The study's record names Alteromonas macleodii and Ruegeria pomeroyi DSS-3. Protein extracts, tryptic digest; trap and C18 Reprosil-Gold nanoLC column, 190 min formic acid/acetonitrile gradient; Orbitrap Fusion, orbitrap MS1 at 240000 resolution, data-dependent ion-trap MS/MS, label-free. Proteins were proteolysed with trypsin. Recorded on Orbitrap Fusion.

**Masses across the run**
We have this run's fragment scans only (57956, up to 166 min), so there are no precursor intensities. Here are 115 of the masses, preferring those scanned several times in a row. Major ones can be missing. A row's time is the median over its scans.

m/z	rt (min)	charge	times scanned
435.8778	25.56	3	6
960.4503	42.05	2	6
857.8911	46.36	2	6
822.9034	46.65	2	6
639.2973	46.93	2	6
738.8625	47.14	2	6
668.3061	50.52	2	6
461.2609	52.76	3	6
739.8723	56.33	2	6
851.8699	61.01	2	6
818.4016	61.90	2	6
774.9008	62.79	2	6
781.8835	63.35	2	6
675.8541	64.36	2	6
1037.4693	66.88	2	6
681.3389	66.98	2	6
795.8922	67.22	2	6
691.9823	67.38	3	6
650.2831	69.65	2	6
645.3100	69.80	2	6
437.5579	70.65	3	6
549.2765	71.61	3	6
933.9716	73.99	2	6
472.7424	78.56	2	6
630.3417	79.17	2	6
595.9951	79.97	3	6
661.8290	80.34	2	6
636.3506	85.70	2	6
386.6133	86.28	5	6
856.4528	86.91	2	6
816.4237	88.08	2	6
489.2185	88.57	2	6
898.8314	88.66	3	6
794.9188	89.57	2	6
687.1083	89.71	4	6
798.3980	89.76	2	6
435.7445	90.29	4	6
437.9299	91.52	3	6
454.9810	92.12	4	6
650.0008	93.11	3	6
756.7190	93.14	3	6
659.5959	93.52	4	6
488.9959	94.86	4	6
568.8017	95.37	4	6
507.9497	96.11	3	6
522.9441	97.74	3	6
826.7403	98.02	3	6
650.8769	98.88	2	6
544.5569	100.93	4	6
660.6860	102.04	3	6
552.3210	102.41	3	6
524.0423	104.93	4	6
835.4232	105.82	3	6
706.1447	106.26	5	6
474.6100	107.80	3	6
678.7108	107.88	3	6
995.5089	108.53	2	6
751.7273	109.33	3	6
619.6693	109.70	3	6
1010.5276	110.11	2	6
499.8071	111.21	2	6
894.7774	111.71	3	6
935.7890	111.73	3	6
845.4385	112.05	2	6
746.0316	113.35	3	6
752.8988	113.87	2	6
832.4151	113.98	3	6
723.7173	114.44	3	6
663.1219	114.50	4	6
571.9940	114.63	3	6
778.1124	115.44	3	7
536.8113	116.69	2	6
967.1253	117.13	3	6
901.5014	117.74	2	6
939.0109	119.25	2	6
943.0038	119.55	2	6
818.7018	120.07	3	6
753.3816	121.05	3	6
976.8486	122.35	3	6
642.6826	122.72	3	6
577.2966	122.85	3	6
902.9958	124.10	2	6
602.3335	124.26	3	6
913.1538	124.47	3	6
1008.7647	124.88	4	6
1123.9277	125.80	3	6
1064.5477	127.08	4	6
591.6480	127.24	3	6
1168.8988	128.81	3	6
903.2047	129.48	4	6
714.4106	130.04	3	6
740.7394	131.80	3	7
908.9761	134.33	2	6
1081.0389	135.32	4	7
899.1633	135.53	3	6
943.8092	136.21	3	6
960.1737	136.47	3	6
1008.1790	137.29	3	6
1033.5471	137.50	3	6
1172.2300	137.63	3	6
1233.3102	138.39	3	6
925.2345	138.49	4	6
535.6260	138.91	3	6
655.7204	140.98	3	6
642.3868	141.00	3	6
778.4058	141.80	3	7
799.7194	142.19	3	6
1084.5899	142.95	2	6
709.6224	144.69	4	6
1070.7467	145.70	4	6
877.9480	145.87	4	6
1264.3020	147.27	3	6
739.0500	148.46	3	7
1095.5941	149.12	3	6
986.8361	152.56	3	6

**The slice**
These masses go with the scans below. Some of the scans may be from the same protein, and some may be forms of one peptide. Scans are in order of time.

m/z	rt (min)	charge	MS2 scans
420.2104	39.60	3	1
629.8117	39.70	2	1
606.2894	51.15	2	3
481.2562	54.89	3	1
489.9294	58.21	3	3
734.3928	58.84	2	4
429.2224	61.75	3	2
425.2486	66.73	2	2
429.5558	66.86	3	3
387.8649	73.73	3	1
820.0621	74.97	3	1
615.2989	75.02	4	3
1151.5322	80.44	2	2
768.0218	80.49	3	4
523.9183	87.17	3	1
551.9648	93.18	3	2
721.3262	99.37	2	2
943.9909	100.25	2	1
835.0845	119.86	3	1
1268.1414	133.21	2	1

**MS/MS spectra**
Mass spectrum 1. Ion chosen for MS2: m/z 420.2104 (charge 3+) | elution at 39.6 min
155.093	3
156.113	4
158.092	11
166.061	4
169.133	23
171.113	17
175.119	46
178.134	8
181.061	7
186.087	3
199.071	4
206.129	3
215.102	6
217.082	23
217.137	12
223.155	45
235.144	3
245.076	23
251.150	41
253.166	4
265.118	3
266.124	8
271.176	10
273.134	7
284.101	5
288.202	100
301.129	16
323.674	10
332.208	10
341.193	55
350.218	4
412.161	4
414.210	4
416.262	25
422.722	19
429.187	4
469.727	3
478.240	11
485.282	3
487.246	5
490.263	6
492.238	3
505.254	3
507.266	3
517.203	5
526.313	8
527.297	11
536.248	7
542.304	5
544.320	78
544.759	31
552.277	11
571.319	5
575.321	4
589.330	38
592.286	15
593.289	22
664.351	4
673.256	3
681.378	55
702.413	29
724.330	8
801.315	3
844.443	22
Possible peptides:
1) AVDEYHQQLR - confident
Fragment ions: [(175.119, "y1"), (288.202, "y2"), (416.262, "y3"), (544.320, "y4"), (681.378, "y5"), (341.193, "y5(2+)"), (844.443, "y6"), (422.722, "y6(2+)"), (487.246, "y7(2+)"), (544.759, "y8(2+)"), (171.113, "b2"), (158.092, "y1-17"), (271.176, "y2-17"), (526.313, "y4-18"), (527.297, "y4-17"), (664.351, "y5-17"), (478.240, "y7-18(2+)"), (536.248, "y8-17(2+)"), (414.210, "precursor-18(3+)"), (215.102, "int. VD"), (217.082, "int. DE-28"), (245.076, "int. DE"), (266.124, "int. HQ"), (273.134, "int. YH-28"), (301.129, "int. YH"), (429.187, "int. YHQ"), (507.266, "int. HQQL")]

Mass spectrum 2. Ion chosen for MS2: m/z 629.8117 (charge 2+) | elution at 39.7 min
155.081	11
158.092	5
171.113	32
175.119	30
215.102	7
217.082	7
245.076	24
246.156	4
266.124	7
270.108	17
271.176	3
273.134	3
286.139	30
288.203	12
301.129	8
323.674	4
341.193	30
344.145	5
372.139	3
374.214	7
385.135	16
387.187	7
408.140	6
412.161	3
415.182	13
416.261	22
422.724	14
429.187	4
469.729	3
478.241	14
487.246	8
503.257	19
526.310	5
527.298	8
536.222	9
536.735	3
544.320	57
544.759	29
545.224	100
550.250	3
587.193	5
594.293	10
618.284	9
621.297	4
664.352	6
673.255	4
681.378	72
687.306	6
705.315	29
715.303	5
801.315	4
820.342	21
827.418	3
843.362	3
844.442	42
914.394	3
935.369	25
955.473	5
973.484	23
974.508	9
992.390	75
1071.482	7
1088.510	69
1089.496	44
The same neutral mass as scan 1, at another charge and at about the same time. The peaks in common include scan 1's y3, y4, y5, y5(2+), y6, y6(2+), y7(2+) and y8(2+).
Possible peptides:
1) AVDEYHQQLR - confident
Fragment ions: [(175.119, "y1"), (288.203, "y2"), (416.261, "y3"), (544.320, "y4"), (681.378, "y5"), (341.193, "y5(2+)"), (844.442, "y6"), (422.724, "y6(2+)"), (973.484, "y7"), (487.246, "y7(2+)"), (1088.510, "y8"), (544.759, "y8(2+)"), (594.293, "y9(2+)"), (171.113, "b2"), (286.139, "b3"), (415.182, "b4"), (715.303, "b6"), (843.362, "b7"), (158.092, "y1-17"), (271.176, "y2-17"), (526.310, "y4-18"), (527.298, "y4-17"), (664.352, "y5-17"), (827.418, "y6-17"), (955.473, "y7-18"), (478.241, "y7-18(2+)"), (1071.482, "y8-17"), (387.187, "a4"), (687.306, "a6"), (621.297, "precursor-17(2+)"), (215.102, "int. VD"), (217.082, "int. DE-28"), (245.076, "int. DE"), (266.124, "int. HQ"), (273.134, "int. YH-28"), (301.129, "int. YH"), (344.145, "int. VDE"), (408.140, "int. DEY"), (429.187, "int. YHQ")]
Likely co-fragmented peptide: GLPGDDSDEQAR (2+), giving y2 246.156, y3 374.214, y4 503.257, y5 618.284, y6 705.315, y7 820.342, y8 935.369, y9 992.390

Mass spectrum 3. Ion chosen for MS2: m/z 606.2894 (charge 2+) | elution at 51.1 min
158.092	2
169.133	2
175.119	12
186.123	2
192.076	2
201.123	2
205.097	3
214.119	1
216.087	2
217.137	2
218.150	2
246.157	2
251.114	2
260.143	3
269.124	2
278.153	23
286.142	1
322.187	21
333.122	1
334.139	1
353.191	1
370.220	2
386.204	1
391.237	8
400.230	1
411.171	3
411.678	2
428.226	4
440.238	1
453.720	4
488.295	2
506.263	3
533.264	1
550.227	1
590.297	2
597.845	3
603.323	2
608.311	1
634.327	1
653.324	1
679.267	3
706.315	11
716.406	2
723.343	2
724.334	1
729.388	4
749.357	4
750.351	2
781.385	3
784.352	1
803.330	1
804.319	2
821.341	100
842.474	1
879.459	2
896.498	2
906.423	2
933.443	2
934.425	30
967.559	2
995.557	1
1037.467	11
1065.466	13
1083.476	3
Possible peptides:
1) AAERYDDIMK - confident
Fragment ions: [(278.153, "y2"), (391.237, "y3"), (506.263, "y4"), (784.352, "y6"), (428.226, "b4"), (706.315, "b6"), (821.341, "b7"), (411.171, "b7(2+)"), (934.425, "b8"), (1065.466, "b9"), (260.143, "y2-18"), (803.330, "b7-18"), (804.319, "b7-17"), (400.230, "a4"), (1037.467, "a9"), (550.227, "int. RYDD")]

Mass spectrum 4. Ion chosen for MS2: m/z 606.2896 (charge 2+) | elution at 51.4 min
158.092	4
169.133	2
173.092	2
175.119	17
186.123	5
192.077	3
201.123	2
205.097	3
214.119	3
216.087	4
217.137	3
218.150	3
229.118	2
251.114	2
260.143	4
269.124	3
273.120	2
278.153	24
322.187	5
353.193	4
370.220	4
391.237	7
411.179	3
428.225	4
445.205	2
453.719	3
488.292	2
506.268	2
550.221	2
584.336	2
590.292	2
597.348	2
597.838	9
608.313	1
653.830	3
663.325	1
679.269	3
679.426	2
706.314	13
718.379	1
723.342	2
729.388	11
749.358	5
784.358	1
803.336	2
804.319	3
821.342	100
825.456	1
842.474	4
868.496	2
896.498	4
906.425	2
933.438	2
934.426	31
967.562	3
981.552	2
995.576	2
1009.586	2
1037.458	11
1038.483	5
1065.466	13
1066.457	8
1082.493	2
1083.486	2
Same precursor as scan 3 and at about the same time. Recurring here: scan 3's b7, b7(2+), b8, b9, y2, y3, y4 and y6.
Possible peptides:
1) AAERYDDIMK - confident
Fragment ions: [(278.153, "y2"), (391.237, "y3"), (506.268, "y4"), (784.358, "y6"), (428.225, "b4"), (706.314, "b6"), (821.342, "b7"), (411.179, "b7(2+)"), (934.426, "b8"), (1065.466, "b9"), (260.143, "y2-18"), (803.336, "b7-18"), (804.319, "b7-17"), (906.425, "a8"), (201.123, "int. DI-28"), (229.118, "int. DI")]

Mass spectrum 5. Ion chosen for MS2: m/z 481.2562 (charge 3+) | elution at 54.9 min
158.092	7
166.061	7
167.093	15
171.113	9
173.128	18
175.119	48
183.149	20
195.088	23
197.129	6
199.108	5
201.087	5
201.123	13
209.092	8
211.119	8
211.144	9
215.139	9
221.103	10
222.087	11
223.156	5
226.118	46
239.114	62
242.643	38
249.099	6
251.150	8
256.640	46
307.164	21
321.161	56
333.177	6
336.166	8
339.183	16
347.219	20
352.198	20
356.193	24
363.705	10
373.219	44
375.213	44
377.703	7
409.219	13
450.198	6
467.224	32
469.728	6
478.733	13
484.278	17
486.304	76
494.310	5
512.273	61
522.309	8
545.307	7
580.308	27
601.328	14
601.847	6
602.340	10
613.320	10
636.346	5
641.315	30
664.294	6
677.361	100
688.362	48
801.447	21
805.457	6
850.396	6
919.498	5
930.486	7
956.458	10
Possible peptides:
1) RAFHEISDIPTR - confident
Fragment ions: [(175.119, "y1"), (373.219, "y3"), (486.304, "y4"), (601.328, "y5"), (688.362, "y6"), (801.447, "y7"), (930.486, "y8"), (375.213, "b3"), (512.273, "b4"), (256.640, "b4(2+)"), (641.315, "b5"), (321.161, "b5(2+)"), (377.703, "b6(2+)"), (956.458, "b8"), (478.733, "b8(2+)"), (158.092, "y1-17"), (356.193, "y3-17"), (211.119, "b2-17"), (469.728, "b8-18(2+)"), (347.219, "a3"), (484.278, "a4"), (613.320, "a5"), (171.113, "int. PT-28"), (173.128, "int. IS-28"), (183.149, "int. IP-28"), (199.108, "int. PT"), (201.123, "int. IS"), (211.144, "int. IP")]
Likely co-fragmented peptide: THLGLNKPIYER (3+), giving b2 239.114, b3 352.198, b4 409.219, y3 467.224, y4 580.308, b6 636.346, y5 677.361, y6 805.457, y7 919.498

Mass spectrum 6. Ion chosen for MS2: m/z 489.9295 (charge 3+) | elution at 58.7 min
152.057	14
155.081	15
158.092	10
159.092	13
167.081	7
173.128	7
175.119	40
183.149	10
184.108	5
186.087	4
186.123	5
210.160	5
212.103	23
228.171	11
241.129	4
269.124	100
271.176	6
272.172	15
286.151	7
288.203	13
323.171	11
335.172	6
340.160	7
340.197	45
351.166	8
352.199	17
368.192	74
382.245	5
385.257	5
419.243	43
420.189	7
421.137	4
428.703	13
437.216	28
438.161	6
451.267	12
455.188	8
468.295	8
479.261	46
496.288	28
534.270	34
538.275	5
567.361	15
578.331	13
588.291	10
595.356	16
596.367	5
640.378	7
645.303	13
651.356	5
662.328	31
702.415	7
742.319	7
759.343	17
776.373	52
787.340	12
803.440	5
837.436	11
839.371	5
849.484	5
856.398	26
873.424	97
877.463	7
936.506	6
Possible peptides:
1) KVPGNVPNQDMLR - confident
Fragment ions: [(175.119, "y1"), (288.203, "y2"), (419.243, "y3"), (534.270, "y4"), (662.328, "y5"), (776.373, "y6"), (873.424, "y7"), (437.216, "y7(2+)"), (228.171, "b2"), (382.245, "b4"), (496.288, "b5"), (595.356, "b6"), (158.092, "y1-17"), (271.176, "y2-17"), (645.303, "y5-17"), (759.343, "y6-17"), (856.398, "y7-17"), (428.703, "y7-17(2+)"), (210.160, "b2-18"), (479.261, "b5-17"), (578.331, "b6-17"), (468.295, "a5"), (567.361, "a6"), (155.081, "int. PG"), (184.108, "int. PN-28"), (212.103, "int. PN"), (269.124, "int. PGN"), (340.160, "int. PNQ"), (368.192, "int. VPGN"), (455.188, "int. PNQD")]

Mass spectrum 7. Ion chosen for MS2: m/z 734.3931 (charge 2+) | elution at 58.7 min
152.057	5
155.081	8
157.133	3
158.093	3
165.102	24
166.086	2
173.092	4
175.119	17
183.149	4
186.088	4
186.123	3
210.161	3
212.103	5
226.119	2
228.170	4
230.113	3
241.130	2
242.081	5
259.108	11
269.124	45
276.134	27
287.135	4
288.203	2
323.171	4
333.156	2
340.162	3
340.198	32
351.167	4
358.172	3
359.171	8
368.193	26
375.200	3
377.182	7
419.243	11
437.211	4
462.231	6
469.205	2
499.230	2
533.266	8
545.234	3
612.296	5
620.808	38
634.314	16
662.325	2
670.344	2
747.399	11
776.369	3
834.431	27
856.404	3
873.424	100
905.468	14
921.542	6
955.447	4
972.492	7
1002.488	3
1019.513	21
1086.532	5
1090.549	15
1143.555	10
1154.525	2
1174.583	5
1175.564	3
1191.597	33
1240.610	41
Same neutral mass as scan 6, at another charge and at about the same time. Shared peaks include scan 6's b2, y1, y2, y3, y5, y6, y7 and y7(2+).
Possible peptides:
1) KVPGNVPNQDMLR - confident
Fragment ions: [(175.119, "y1"), (288.203, "y2"), (419.243, "y3"), (662.325, "y5"), (776.369, "y6"), (873.424, "y7"), (437.211, "y7(2+)"), (972.492, "y8"), (1086.532, "y9"), (1143.555, "y10"), (1240.610, "y11"), (620.808, "y11(2+)"), (670.344, "y12(2+)"), (228.170, "b2"), (158.093, "y1-17"), (856.404, "y7-17"), (612.296, "y11-17(2+)"), (210.161, "b2-18"), (269.124, "int. PGN"), (340.162, "int. PNQ"), (368.193, "int. VPGN")]
Likely co-fragmented peptide: FQTANASLTASAER (2+), giving b2 276.134, y3 375.200, b3 377.182, y4 462.231, y5 533.266, y6 634.314, y7 747.399, y8 834.431, y9 905.468, y10 1019.513, y11 1090.549, y12 1191.597

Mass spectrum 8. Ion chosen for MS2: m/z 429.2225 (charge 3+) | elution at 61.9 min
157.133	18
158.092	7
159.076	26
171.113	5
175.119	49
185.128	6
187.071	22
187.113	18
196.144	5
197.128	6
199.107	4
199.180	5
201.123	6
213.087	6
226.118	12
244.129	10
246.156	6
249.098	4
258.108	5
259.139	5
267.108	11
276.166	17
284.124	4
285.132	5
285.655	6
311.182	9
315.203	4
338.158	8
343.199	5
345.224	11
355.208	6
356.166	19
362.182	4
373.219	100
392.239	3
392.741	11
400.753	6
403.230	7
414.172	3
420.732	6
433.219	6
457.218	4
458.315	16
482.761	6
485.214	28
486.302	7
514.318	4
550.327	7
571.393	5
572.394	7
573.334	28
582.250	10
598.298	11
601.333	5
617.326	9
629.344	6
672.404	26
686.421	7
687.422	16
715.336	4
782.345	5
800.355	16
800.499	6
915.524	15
Relative to scan 5, this peptide measures about 156.10 Da lighter. The peaks in common include that scan's y1, y3, y4 and y5. Moved by the same mass: scan 5's b5 to 485.214 (b4 here), b8 to 800.355 (b7 here).
Possible peptides:
1) AFHEISDIPTR - confident
Fragment ions: [(175.119, "y1"), (276.166, "y2"), (373.219, "y3"), (187.113, "y3(2+)"), (486.302, "y4"), (601.333, "y5"), (485.214, "b4"), (598.298, "b5"), (800.355, "b7"), (457.218, "b8(2+)"), (158.092, "y1-17"), (259.139, "y2-17"), (355.208, "y3-18"), (338.158, "b3-18"), (782.345, "b7-18"), (171.113, "int. PT-28"), (199.107, "int. PT"), (201.123, "int. IS"), (249.098, "int. HE-18"), (267.108, "int. HE"), (285.132, "int. FH")]
Likely co-fragmented peptide: GEAIDKVDIVAR (3+), giving b2 187.071, y2 246.156, b3 258.108, y3 345.224, y5 573.334, y6 672.404, y7 800.499, y8 915.524

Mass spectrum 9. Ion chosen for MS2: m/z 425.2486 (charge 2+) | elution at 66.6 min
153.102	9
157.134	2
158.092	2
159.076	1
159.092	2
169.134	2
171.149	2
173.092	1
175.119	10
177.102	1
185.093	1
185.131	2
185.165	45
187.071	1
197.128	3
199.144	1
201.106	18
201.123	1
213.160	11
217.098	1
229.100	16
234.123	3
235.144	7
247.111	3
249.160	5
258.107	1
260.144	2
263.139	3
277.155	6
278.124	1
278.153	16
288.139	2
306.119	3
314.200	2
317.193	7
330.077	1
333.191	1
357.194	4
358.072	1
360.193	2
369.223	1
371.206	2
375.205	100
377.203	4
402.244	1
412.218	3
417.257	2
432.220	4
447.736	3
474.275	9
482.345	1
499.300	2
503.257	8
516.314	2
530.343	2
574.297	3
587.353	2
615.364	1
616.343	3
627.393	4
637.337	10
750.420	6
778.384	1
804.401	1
Possible peptides:
1) VLYVPMK - confident
Fragment ions: [(278.153, "y2"), (375.205, "y3"), (474.275, "y4"), (637.337, "y5"), (750.420, "y6"), (213.160, "b2"), (260.144, "y2-18"), (357.194, "y3-18"), (185.165, "a2"), (169.134, "int. VP-28"), (197.128, "int. VP"), (201.106, "int. PM-28"), (229.100, "int. PM"), (235.144, "int. YV-28"), (249.160, "int. LY-28"), (263.139, "int. YV"), (277.155, "int. LY"), (360.193, "int. YVP")]
Likely co-fragmented peptide: VVATTGMIADAAR (3+), giving y1 175.119, b2 199.144, y3 317.193, y4 432.220, y5 503.257, y6 616.343, y8 804.401

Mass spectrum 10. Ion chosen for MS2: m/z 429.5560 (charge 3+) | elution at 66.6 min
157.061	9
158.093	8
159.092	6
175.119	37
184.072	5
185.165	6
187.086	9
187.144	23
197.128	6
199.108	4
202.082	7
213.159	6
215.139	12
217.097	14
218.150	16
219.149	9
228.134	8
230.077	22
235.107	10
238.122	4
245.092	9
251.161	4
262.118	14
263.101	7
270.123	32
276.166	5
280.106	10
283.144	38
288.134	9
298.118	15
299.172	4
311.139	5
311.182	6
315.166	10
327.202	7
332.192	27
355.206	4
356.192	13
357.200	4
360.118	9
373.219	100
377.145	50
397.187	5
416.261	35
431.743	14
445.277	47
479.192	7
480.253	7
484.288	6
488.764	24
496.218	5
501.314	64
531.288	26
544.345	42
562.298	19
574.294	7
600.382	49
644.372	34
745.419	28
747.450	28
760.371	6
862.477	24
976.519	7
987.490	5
Possible peptides:
1) YFNDFVKPTR - confident
Fragment ions: [(175.119, "y1"), (276.166, "y2"), (373.219, "y3"), (501.314, "y4"), (251.161, "y4(2+)"), (600.382, "y5"), (747.450, "y6"), (862.477, "y7"), (431.743, "y7(2+)"), (976.519, "y8"), (488.764, "y8(2+)"), (562.298, "y9(2+)"), (311.139, "b2"), (158.093, "y1-17"), (355.206, "y3-18"), (356.192, "y3-17"), (484.288, "y4-17"), (480.253, "y8-17(2+)"), (283.144, "a2"), (397.187, "a3"), (199.108, "int. PT"), (202.082, "int. ND-28"), (230.077, "int. ND"), (235.107, "int. DF-28"), (262.118, "int. FN"), (263.101, "int. DF"), (327.202, "int. KPT"), (377.145, "int. FND")]

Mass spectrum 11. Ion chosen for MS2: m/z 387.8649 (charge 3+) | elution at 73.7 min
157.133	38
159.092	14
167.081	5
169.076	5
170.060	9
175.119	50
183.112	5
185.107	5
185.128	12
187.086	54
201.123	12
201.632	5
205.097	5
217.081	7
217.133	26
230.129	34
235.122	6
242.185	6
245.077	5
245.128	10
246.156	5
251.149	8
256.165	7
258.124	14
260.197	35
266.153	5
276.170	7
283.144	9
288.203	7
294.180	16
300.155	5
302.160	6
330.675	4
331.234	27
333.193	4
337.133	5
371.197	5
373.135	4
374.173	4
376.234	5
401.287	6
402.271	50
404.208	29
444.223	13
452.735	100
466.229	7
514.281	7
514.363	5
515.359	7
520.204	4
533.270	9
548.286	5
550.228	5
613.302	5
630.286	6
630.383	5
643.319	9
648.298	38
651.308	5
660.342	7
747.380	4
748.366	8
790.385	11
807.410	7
Possible peptides:
1) AWPFEEARR - confident
Fragment ions: [(175.119, "y1"), (201.632, "y3(2+)"), (266.153, "y4(2+)"), (660.342, "y5"), (330.675, "y5(2+)"), (807.410, "y6"), (404.208, "y6(2+)"), (452.735, "y7(2+)"), (302.160, "y7(3+)"), (258.124, "b2"), (643.319, "y5-17"), (790.385, "y6-17"), (444.223, "y7-17(2+)"), (230.129, "a2"), (374.173, "int. PFE"), (159.092, "immonium W")]
Likely co-fragmented peptide: KFGAEDLAALK (3+), giving y2 260.197, b2 276.170, y3 331.234, b3 333.193, y4 402.271, b5 533.270, y6 630.383, b6 648.298

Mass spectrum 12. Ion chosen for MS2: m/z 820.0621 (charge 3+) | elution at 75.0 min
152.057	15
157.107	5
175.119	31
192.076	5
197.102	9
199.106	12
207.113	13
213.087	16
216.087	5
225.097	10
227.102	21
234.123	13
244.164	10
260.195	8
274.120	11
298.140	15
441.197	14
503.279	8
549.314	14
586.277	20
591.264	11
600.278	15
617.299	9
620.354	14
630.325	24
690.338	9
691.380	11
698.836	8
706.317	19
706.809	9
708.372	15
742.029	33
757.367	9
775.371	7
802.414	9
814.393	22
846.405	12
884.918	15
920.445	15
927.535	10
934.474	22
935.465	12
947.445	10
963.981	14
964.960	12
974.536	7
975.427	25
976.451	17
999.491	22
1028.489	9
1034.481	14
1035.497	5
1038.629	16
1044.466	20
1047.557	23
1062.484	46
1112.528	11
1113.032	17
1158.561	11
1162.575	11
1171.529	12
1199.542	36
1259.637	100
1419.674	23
Possible peptides:
1) RYAPEASAESHPDLDQAAGFAVR - confident
Fragment ions: [(175.119, "y1"), (549.314, "y5"), (620.354, "y6"), (691.380, "y7"), (934.474, "y9"), (1047.557, "y10"), (1162.575, "y11"), (1259.637, "y12"), (630.325, "y12(2+)"), (1034.481, "y20(2+)"), (617.299, "b5"), (775.371, "b7"), (846.405, "b8"), (1062.484, "b10"), (1199.542, "b11"), (600.278, "b11(2+)"), (706.317, "b13(2+)"), (157.107, "y1-18"), (802.414, "y8-17"), (690.338, "y13-17(2+)"), (757.367, "b7-18"), (1044.466, "b10-18"), (591.264, "b11-18(2+)"), (975.427, "b19-17(2+)"), (814.393, "precursor-17(3+)"), (197.102, "int. SH-28"), (199.106, "int. PE-28"), (213.087, "int. PD"), (225.097, "int. SH"), (227.102, "int. PE"), (298.140, "int. APE"), (441.197, "int. PDLD")]

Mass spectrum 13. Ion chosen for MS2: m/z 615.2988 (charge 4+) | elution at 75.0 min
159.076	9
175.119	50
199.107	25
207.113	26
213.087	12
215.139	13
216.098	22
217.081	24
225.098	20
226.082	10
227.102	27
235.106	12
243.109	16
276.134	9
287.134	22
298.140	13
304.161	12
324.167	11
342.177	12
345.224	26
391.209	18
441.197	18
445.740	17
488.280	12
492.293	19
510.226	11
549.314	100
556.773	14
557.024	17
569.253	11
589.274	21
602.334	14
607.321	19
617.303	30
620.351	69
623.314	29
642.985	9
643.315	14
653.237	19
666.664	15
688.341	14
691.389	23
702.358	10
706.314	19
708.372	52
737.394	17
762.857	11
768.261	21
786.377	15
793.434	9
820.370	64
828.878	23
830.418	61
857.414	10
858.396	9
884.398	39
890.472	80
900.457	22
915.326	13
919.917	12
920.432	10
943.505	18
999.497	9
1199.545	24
Same neutral mass as scan 12, in a different charge state and at about the same time. The peaks in common include scan 12's b5, b11, b13(2+), y1, y5, y6 and y7.
Possible peptides:
1) RYAPEASAESHPDLDQAAGFAVR - confident
Fragment ions: [(175.119, "y1"), (345.224, "y3"), (492.293, "y4"), (549.314, "y5"), (620.351, "y6"), (691.389, "y7"), (391.209, "b3"), (617.303, "b5"), (688.341, "b6"), (1199.545, "b11"), (706.314, "b13(2+)"), (762.857, "b14(2+)"), (820.370, "b15(2+)"), (884.398, "b16(2+)"), (919.917, "b17(2+)"), (276.134, "int. AGF"), (298.140, "int. APE"), (441.197, "int. PDLD"), (569.253, "int. PDLDQ")]

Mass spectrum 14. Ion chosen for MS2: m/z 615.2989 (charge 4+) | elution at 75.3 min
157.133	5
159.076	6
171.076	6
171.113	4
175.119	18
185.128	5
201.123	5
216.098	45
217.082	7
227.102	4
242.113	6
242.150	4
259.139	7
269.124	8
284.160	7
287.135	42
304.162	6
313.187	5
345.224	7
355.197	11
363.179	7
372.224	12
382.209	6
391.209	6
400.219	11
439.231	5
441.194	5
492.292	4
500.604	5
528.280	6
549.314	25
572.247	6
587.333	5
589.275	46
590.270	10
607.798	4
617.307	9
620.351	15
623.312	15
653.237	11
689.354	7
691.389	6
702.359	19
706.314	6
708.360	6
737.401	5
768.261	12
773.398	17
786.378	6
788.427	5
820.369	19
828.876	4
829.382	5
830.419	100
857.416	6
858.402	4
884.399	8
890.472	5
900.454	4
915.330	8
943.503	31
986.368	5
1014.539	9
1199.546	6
The same precursor as scan 13 and at about the same time. Shared peaks include scan 13's b15(2+), b16(2+), y1, y3, y4, y5, y6 and y7.
Possible peptides:
1) RYAPEASAESHPDLDQAAGFAVR - confident
Fragment ions: [(175.119, "y1"), (345.224, "y3"), (492.292, "y4"), (549.314, "y5"), (620.351, "y6"), (691.389, "y7"), (391.209, "b3"), (617.307, "b5"), (1199.546, "b11"), (706.314, "b13(2+)"), (820.369, "b15(2+)"), (884.399, "b16(2+)"), (829.382, "b8-17")]

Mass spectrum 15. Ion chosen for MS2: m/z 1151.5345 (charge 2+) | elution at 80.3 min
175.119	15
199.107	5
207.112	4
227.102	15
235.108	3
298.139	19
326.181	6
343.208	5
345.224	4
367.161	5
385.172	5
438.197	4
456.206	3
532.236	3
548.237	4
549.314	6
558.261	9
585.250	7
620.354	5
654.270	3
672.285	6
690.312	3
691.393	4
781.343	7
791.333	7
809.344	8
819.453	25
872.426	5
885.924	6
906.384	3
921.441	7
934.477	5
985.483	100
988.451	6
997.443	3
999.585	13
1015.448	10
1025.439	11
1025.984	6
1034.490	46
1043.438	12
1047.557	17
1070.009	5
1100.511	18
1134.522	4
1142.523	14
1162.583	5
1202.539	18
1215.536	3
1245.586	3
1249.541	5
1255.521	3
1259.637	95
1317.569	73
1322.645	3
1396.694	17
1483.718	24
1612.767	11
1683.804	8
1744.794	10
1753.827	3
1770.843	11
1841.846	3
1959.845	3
Against scan 12, this peptide measures about 156.11 Da lighter. Shared peaks include scan 12's y5, y6, y7, y9, y10, y11, y12 and y20(2+). Moved by the same mass: that scan's b8 to 690.312 (b7 here), b10 to 906.384 (b9 here), b11 to 1043.438 (b10 here).
Possible peptides:
1) YAPEASAESHPDLDQAAGFAVR - confident
Fragment ions: [(175.119, "y1"), (345.224, "y3"), (549.314, "y5"), (620.354, "y6"), (691.393, "y7"), (819.453, "y8"), (934.477, "y9"), (1047.557, "y10"), (1162.583, "y11"), (1259.637, "y12"), (1396.694, "y13"), (1483.718, "y14"), (1612.767, "y15"), (1683.804, "y16"), (1770.843, "y17"), (885.924, "y17(2+)"), (921.441, "y18(2+)"), (1034.490, "y20(2+)"), (1070.009, "y21(2+)"), (235.108, "b2"), (532.236, "b5"), (690.312, "b7"), (906.384, "b9"), (1043.438, "b10"), (1255.521, "b12"), (1753.827, "y17-17"), (1025.984, "y20-17(2+)"), (1025.439, "b10-18"), (207.112, "a2"), (1015.448, "a10"), (1142.523, "precursor-18(2+)"), (199.107, "int. PE-28"), (227.102, "int. PE"), (298.139, "int. APE"), (385.172, "int. PEAS"), (456.206, "int. PEASA"), (585.250, "int. PEASAE")]

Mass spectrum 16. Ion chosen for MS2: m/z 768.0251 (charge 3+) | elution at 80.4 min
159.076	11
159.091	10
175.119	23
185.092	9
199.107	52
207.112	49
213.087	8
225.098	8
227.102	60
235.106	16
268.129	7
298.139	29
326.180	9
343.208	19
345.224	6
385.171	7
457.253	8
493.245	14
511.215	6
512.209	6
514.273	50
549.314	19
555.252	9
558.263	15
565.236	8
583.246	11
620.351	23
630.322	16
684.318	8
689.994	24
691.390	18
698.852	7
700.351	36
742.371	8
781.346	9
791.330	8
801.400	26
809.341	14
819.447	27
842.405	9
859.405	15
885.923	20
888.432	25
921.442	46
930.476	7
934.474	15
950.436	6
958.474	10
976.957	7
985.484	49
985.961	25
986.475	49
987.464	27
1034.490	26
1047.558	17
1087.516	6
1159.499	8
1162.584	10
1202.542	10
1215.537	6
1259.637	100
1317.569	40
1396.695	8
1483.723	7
Same neutral mass as scan 15, at another charge and at about the same time. The peaks in common include scan 15's y10, y11, y12, y13, y14, y17(2+), y18(2+) and y20(2+).
Possible peptides:
1) YAPEASAESHPDLDQAAGFAVR - fairly confident
Fragment ions: [(175.119, "y1"), (345.224, "y3"), (549.314, "y5"), (620.351, "y6"), (691.390, "y7"), (819.447, "y8"), (934.474, "y9"), (1047.558, "y10"), (1162.584, "y11"), (1259.637, "y12"), (630.322, "y12(2+)"), (1396.695, "y13"), (698.852, "y13(2+)"), (1483.723, "y14"), (742.371, "y14(2+)"), (842.405, "y16(2+)"), (885.923, "y17(2+)"), (921.442, "y18(2+)"), (985.961, "y19(2+)"), (1034.490, "y20(2+)"), (689.994, "y20(3+)"), (235.106, "b2"), (976.957, "y19-18(2+)"), (207.112, "a2"), (185.092, "int. PD-28"), (199.107, "int. PE-28"), (213.087, "int. PD"), (225.098, "int. SH"), (227.102, "int. PE"), (298.139, "int. APE"), (385.171, "int. PEAS")]
Likely co-fragmented peptide: ASGDARPGFVEDDPSTWGNPAR (3+), giving b2 159.076, y3 343.208, y4 457.253, y5 514.273, b6 558.263, y6 700.351, y7 801.400, b9 859.405, y8 888.432, b10 958.474, y9 985.484, b11 1087.516, b12 1202.542, y11 1215.537, b13 1317.569

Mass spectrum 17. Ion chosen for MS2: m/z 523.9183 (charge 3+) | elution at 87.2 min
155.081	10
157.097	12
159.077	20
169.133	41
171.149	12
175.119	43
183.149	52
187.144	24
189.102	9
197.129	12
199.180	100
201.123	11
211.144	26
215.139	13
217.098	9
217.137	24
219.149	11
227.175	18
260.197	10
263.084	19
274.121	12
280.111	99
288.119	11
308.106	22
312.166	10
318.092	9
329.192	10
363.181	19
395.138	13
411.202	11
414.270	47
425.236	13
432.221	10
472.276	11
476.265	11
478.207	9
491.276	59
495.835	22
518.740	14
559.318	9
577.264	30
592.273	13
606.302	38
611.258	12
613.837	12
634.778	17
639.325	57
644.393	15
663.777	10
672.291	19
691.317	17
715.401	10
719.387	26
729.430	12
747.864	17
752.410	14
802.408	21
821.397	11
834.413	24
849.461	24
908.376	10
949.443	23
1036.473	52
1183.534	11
Possible peptides:
1) LIC[Carbamidomethyl]FSDDLDGMRK - confident
Fragment ions: [(491.276, "y4"), (606.302, "y5"), (719.387, "y6"), (834.413, "y7"), (949.443, "y8"), (1036.473, "y9"), (518.740, "y9(2+)"), (1183.534, "y10"), (592.273, "y10(2+)"), (672.291, "y11(2+)"), (227.175, "b2"), (663.777, "y11-17(2+)"), (199.180, "a2"), (318.092, "int. SDD"), (395.138, "int. C[Carbamidomethyl]FS")]

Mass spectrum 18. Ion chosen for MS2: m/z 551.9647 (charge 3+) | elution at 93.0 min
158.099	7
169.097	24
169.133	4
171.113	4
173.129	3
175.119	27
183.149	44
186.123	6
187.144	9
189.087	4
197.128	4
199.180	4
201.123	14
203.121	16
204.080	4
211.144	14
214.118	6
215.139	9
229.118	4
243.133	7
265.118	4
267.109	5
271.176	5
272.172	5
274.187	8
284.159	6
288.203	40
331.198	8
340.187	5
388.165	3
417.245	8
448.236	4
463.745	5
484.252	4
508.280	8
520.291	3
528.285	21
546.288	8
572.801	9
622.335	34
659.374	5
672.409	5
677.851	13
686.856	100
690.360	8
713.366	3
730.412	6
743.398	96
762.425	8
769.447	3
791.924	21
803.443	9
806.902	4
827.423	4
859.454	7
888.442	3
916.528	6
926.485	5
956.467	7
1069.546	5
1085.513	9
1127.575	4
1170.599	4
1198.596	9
Possible peptides:
1) APIEVEREALEELR - confident
Fragment ions: [(175.119, "y1"), (288.203, "y2"), (417.245, "y3"), (546.288, "y4"), (659.374, "y5"), (730.412, "y6"), (859.454, "y7"), (508.280, "y8(2+)"), (572.801, "y9(2+)"), (622.335, "y10(2+)"), (686.856, "y11(2+)"), (743.398, "y12(2+)"), (791.924, "y13(2+)"), (528.285, "y13(3+)"), (169.097, "b2"), (271.176, "y2-17"), (1127.575, "y9-17"), (677.851, "y11-18(2+)"), (183.149, "int. PI-28"), (201.123, "int. EV-28"), (211.144, "int. PI"), (215.139, "int. IE-28"), (229.118, "int. EV"), (243.133, "int. IE"), (340.187, "int. PIE")]

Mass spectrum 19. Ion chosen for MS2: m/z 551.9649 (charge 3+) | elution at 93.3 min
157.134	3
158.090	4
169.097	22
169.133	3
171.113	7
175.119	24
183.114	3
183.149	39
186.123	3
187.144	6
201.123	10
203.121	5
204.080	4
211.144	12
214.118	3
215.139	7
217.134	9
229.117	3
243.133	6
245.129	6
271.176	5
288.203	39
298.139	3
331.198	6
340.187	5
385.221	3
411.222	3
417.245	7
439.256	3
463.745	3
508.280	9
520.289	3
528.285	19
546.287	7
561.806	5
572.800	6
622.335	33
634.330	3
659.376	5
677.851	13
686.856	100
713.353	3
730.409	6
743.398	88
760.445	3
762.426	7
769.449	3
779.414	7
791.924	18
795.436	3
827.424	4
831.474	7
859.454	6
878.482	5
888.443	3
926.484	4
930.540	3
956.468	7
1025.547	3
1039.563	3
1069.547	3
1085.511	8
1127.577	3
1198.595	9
Same precursor as scan 18 and at about the same time. Shared peaks include scan 18's y7, y8(2+), y9(2+), y10(2+), y11(2+), y12(2+), y13(2+) and y13(3+).
Possible peptides:
1) APIEVEREALEELR - confident
Fragment ions: [(175.119, "y1"), (288.203, "y2"), (417.245, "y3"), (546.287, "y4"), (659.376, "y5"), (730.409, "y6"), (859.454, "y7"), (508.280, "y8(2+)"), (572.800, "y9(2+)"), (622.335, "y10(2+)"), (686.856, "y11(2+)"), (743.398, "y12(2+)"), (791.924, "y13(2+)"), (528.285, "y13(3+)"), (169.097, "b2"), (411.222, "b4"), (795.436, "b7"), (158.090, "y1-17"), (271.176, "y2-17"), (1127.577, "y9-17"), (677.851, "y11-18(2+)"), (183.149, "int. PI-28"), (201.123, "int. EV-28"), (211.144, "int. PI"), (215.139, "int. IE-28"), (229.117, "int. EV"), (243.133, "int. IE"), (340.187, "int. PIE"), (439.256, "int. PIEV")]
Likely co-fragmented peptide: GKAQPAEIVALPFVAQNYKR (4+), giving b2 186.123, b4 385.221, y6 779.414, y7 878.482, y8 1025.547

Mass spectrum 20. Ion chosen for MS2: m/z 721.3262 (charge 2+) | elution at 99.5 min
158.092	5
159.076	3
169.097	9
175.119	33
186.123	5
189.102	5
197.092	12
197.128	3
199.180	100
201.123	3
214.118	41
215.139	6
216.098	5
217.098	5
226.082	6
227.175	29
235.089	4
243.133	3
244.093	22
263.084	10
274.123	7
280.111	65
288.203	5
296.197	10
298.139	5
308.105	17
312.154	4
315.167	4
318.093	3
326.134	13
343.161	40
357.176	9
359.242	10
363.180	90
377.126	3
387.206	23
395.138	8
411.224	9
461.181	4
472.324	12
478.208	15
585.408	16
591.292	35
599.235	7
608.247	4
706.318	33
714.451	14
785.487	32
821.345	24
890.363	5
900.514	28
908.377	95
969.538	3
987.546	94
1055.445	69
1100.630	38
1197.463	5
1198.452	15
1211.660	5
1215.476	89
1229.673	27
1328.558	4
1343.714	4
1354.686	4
Relative to scan 17, the neutral mass is about 128.10 Da lighter. Shared peaks include that scan's b2. Shifted by that mass: scan 17's y4 to 363.180 (y3 here), y5 to 478.208 (y4 here), y6 to 591.292 (y5 here), y7 to 706.318 (y6 here), y8 to 821.345 (y7 here).
Possible peptides:
1) LIC[Carbamidomethyl]FSDDLDGMR - confident
Fragment ions: [(175.119, "y1"), (363.180, "y3"), (478.208, "y4"), (591.292, "y5"), (706.318, "y6"), (821.345, "y7"), (908.377, "y8"), (1055.445, "y9"), (1215.476, "y10"), (608.247, "y10(2+)"), (1328.558, "y11"), (227.175, "b2"), (387.206, "b3"), (158.092, "y1-17"), (461.181, "y4-17"), (890.363, "y8-18"), (1197.463, "y10-18"), (1198.452, "y10-17"), (599.235, "y10-18(2+)"), (199.180, "a2"), (274.123, "int. IC[Carbamidomethyl]"), (280.111, "int. C[Carbamidomethyl]F-28"), (308.105, "int. C[Carbamidomethyl]F"), (318.093, "int. SDD"), (377.126, "int. C[Carbamidomethyl]FS-18"), (395.138, "int. C[Carbamidomethyl]FS")]
Likely co-fragmented peptide: VNELSDAEILAIR (2+), giving b2 214.118, y2 288.203, b3 343.161, y3 359.242, y4 472.324, y5 585.408, y6 714.451, y7 785.487, y8 900.514, y9 987.546, y10 1100.630, y11 1229.673, y12 1343.714

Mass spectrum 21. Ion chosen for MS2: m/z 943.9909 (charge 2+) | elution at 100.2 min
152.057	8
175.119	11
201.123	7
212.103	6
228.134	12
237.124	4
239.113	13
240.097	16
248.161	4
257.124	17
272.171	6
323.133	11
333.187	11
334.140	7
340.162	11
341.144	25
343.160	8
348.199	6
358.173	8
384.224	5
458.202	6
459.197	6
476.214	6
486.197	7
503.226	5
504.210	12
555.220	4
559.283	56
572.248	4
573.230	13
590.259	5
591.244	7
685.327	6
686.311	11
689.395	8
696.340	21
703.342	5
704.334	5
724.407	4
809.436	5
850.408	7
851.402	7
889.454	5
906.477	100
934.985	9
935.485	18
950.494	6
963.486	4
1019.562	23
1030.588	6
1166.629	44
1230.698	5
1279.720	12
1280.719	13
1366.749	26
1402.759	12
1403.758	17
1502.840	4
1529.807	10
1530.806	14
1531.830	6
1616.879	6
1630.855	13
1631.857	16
Possible peptides:
1) QQTYSIFLPIHPETGR - confident
Fragment ions: [(175.119, "y1"), (333.187, "y3"), (559.283, "y5"), (696.340, "y6"), (906.477, "y8"), (1019.562, "y9"), (1166.629, "y10"), (1279.720, "y11"), (1366.749, "y12"), (1529.807, "y13"), (1630.855, "y14"), (257.124, "b2"), (358.173, "b3"), (889.454, "y8-17"), (239.113, "b2-18"), (240.097, "b2-17"), (340.162, "b3-18"), (341.144, "b3-17"), (503.226, "b4-18"), (504.210, "b4-17"), (590.259, "b5-18"), (591.244, "b5-17"), (703.342, "b6-18"), (850.408, "b7-18"), (963.486, "b8-18"), (934.985, "precursor-18(2+)"), (935.485, "precursor-17(2+)"), (201.123, "int. SI"), (1280.719, "y11+i"), (1530.806, "y13+i"), (1631.857, "y14+i")]
Likely co-fragmented peptide: GVINVGDSIEIVGIRDTK (2+), giving y2 248.161, b4 384.224, y6 689.395, y9 1030.588, y11 1230.698, y13 1402.759

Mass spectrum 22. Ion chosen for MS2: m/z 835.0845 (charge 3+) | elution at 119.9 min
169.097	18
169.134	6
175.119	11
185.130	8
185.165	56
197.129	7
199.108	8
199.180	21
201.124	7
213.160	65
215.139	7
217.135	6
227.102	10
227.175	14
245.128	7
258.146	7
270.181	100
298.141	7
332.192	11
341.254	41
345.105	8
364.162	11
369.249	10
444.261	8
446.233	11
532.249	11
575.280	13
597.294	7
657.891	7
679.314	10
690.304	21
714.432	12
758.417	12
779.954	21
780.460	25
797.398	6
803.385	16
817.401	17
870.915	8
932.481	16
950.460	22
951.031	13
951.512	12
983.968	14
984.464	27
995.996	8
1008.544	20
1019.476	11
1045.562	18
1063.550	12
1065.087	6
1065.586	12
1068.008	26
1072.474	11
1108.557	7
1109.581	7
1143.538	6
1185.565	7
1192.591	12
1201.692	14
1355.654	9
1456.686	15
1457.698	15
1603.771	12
Possible peptides:
1) VLGVPAPEHFTYELFLDENGQK - confident
Fragment ions: [(332.192, "y3"), (446.233, "y4"), (575.280, "y5"), (690.304, "y6"), (803.385, "y7"), (950.460, "y8"), (1063.550, "y9"), (1192.591, "y10"), (1355.654, "y11"), (1456.686, "y12"), (1603.771, "y13"), (870.915, "y14(2+)"), (983.968, "y16(2+)"), (1019.476, "y17(2+)"), (1068.008, "y18(2+)"), (213.160, "b2"), (270.181, "b3"), (369.249, "b4"), (258.146, "y2-17"), (1108.557, "y19-18(2+)"), (185.165, "a2"), (341.254, "a4"), (169.097, "int. PA"), (169.134, "int. VP-28"), (197.129, "int. VP"), (199.108, "int. PE-28"), (227.102, "int. PE"), (298.141, "int. APE"), (364.162, "int. PEH"), (532.249, "int. PAPEH"), (679.314, "int. PAPEHF"), (984.464, "y16(2+)+i"), (1457.698, "y12+i")]

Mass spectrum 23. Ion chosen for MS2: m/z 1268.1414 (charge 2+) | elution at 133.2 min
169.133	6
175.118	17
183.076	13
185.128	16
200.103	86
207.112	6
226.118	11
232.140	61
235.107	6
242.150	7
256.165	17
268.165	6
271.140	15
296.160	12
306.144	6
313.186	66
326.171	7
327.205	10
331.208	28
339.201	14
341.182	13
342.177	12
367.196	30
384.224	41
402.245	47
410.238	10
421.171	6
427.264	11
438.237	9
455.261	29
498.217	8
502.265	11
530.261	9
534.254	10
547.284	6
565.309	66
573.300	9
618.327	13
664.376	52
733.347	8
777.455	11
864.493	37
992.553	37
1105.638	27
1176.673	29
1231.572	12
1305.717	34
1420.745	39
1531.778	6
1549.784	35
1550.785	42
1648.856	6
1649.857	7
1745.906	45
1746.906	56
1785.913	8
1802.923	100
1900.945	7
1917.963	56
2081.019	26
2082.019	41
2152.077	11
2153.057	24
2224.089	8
Possible peptides:
1) AQLAAYDGPVEDEALQSIVYAVGR - confident
Fragment ions: [(175.118, "y1"), (232.140, "y2"), (331.208, "y3"), (402.245, "y4"), (565.309, "y5"), (664.376, "y6"), (777.455, "y7"), (864.493, "y8"), (992.553, "y9"), (1105.638, "y10"), (1176.673, "y11"), (1305.717, "y12"), (1420.745, "y13"), (1549.784, "y14"), (1648.856, "y15"), (1745.906, "y16"), (1802.923, "y17"), (1917.963, "y18"), (2081.019, "y19"), (200.103, "b2"), (313.186, "b3"), (384.224, "b4"), (455.261, "b5"), (618.327, "b6"), (733.347, "b7"), (1531.778, "y14-18"), (1785.913, "y17-17"), (183.076, "b2-17"), (296.160, "b3-17"), (367.196, "b4-17"), (438.237, "b5-17"), (427.264, "a5"), (185.128, "int. LA"), (207.112, "int. AY-28"), (235.107, "int. AY"), (242.150, "int. QL"), (256.165, "int. LAA"), (306.144, "int. AAY"), (326.171, "int. PVE"), (421.171, "int. AAYD"), (1550.785, "y14+i"), (1649.857, "y15+i"), (1746.906, "y16+i"), (2082.019, "y19+i")]

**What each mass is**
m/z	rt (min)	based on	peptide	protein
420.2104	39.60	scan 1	AVDEYHQQLR	lysS
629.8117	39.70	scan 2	AVDEYHQQLR	lysS
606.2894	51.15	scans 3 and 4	AAERYDDIMK	lysS
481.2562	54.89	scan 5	RAFHEISDIPTR	lysS
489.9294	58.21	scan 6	KVPGNVPNQDMLR	lysS
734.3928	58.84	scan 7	KVPGNVPNQDMLR	lysS
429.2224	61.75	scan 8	AFHEISDIPTR	lysS
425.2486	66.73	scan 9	VLYVPMK	lysS
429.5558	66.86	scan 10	YFNDFVKPTR	lysS
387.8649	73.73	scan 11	AWPFEEARR	lysS
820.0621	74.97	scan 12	RYAPEASAESHPDLDQAAGFAVR	lysS
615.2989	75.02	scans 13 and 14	RYAPEASAESHPDLDQAAGFAVR	lysS
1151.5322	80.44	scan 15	YAPEASAESHPDLDQAAGFAVR	lysS
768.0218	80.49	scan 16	YAPEASAESHPDLDQAAGFAVR	lysS
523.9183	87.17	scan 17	LIC[Carbamidomethyl]FSDDLDGMRK	lysS
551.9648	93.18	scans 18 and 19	APIEVEREALEELR	lysS
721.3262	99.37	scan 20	LIC[Carbamidomethyl]FSDDLDGMR	lysS
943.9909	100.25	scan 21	QQTYSIFLPIHPETGR	lysS
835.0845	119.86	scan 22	VLGVPAPEHFTYELFLDENGQK	lysS
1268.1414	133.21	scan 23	AQLAAYDGPVEDEALQSIVYAVGR	lysS

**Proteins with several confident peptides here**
- Scans 1, 2, 3, 4, 5, 6, 7, 8, 9, 10, 11, 12, 13, 14, 15, 16, 17, 18, 19, 20, 21, 22 and 23: 16 peptides of Lysine--tRNA ligase (lysS, Q5LW87). These scans cover residues 37-45, 88-124, 184-193, 204-226, 293-314, 359-368, 424-456 and 460-497 of its 548 residues.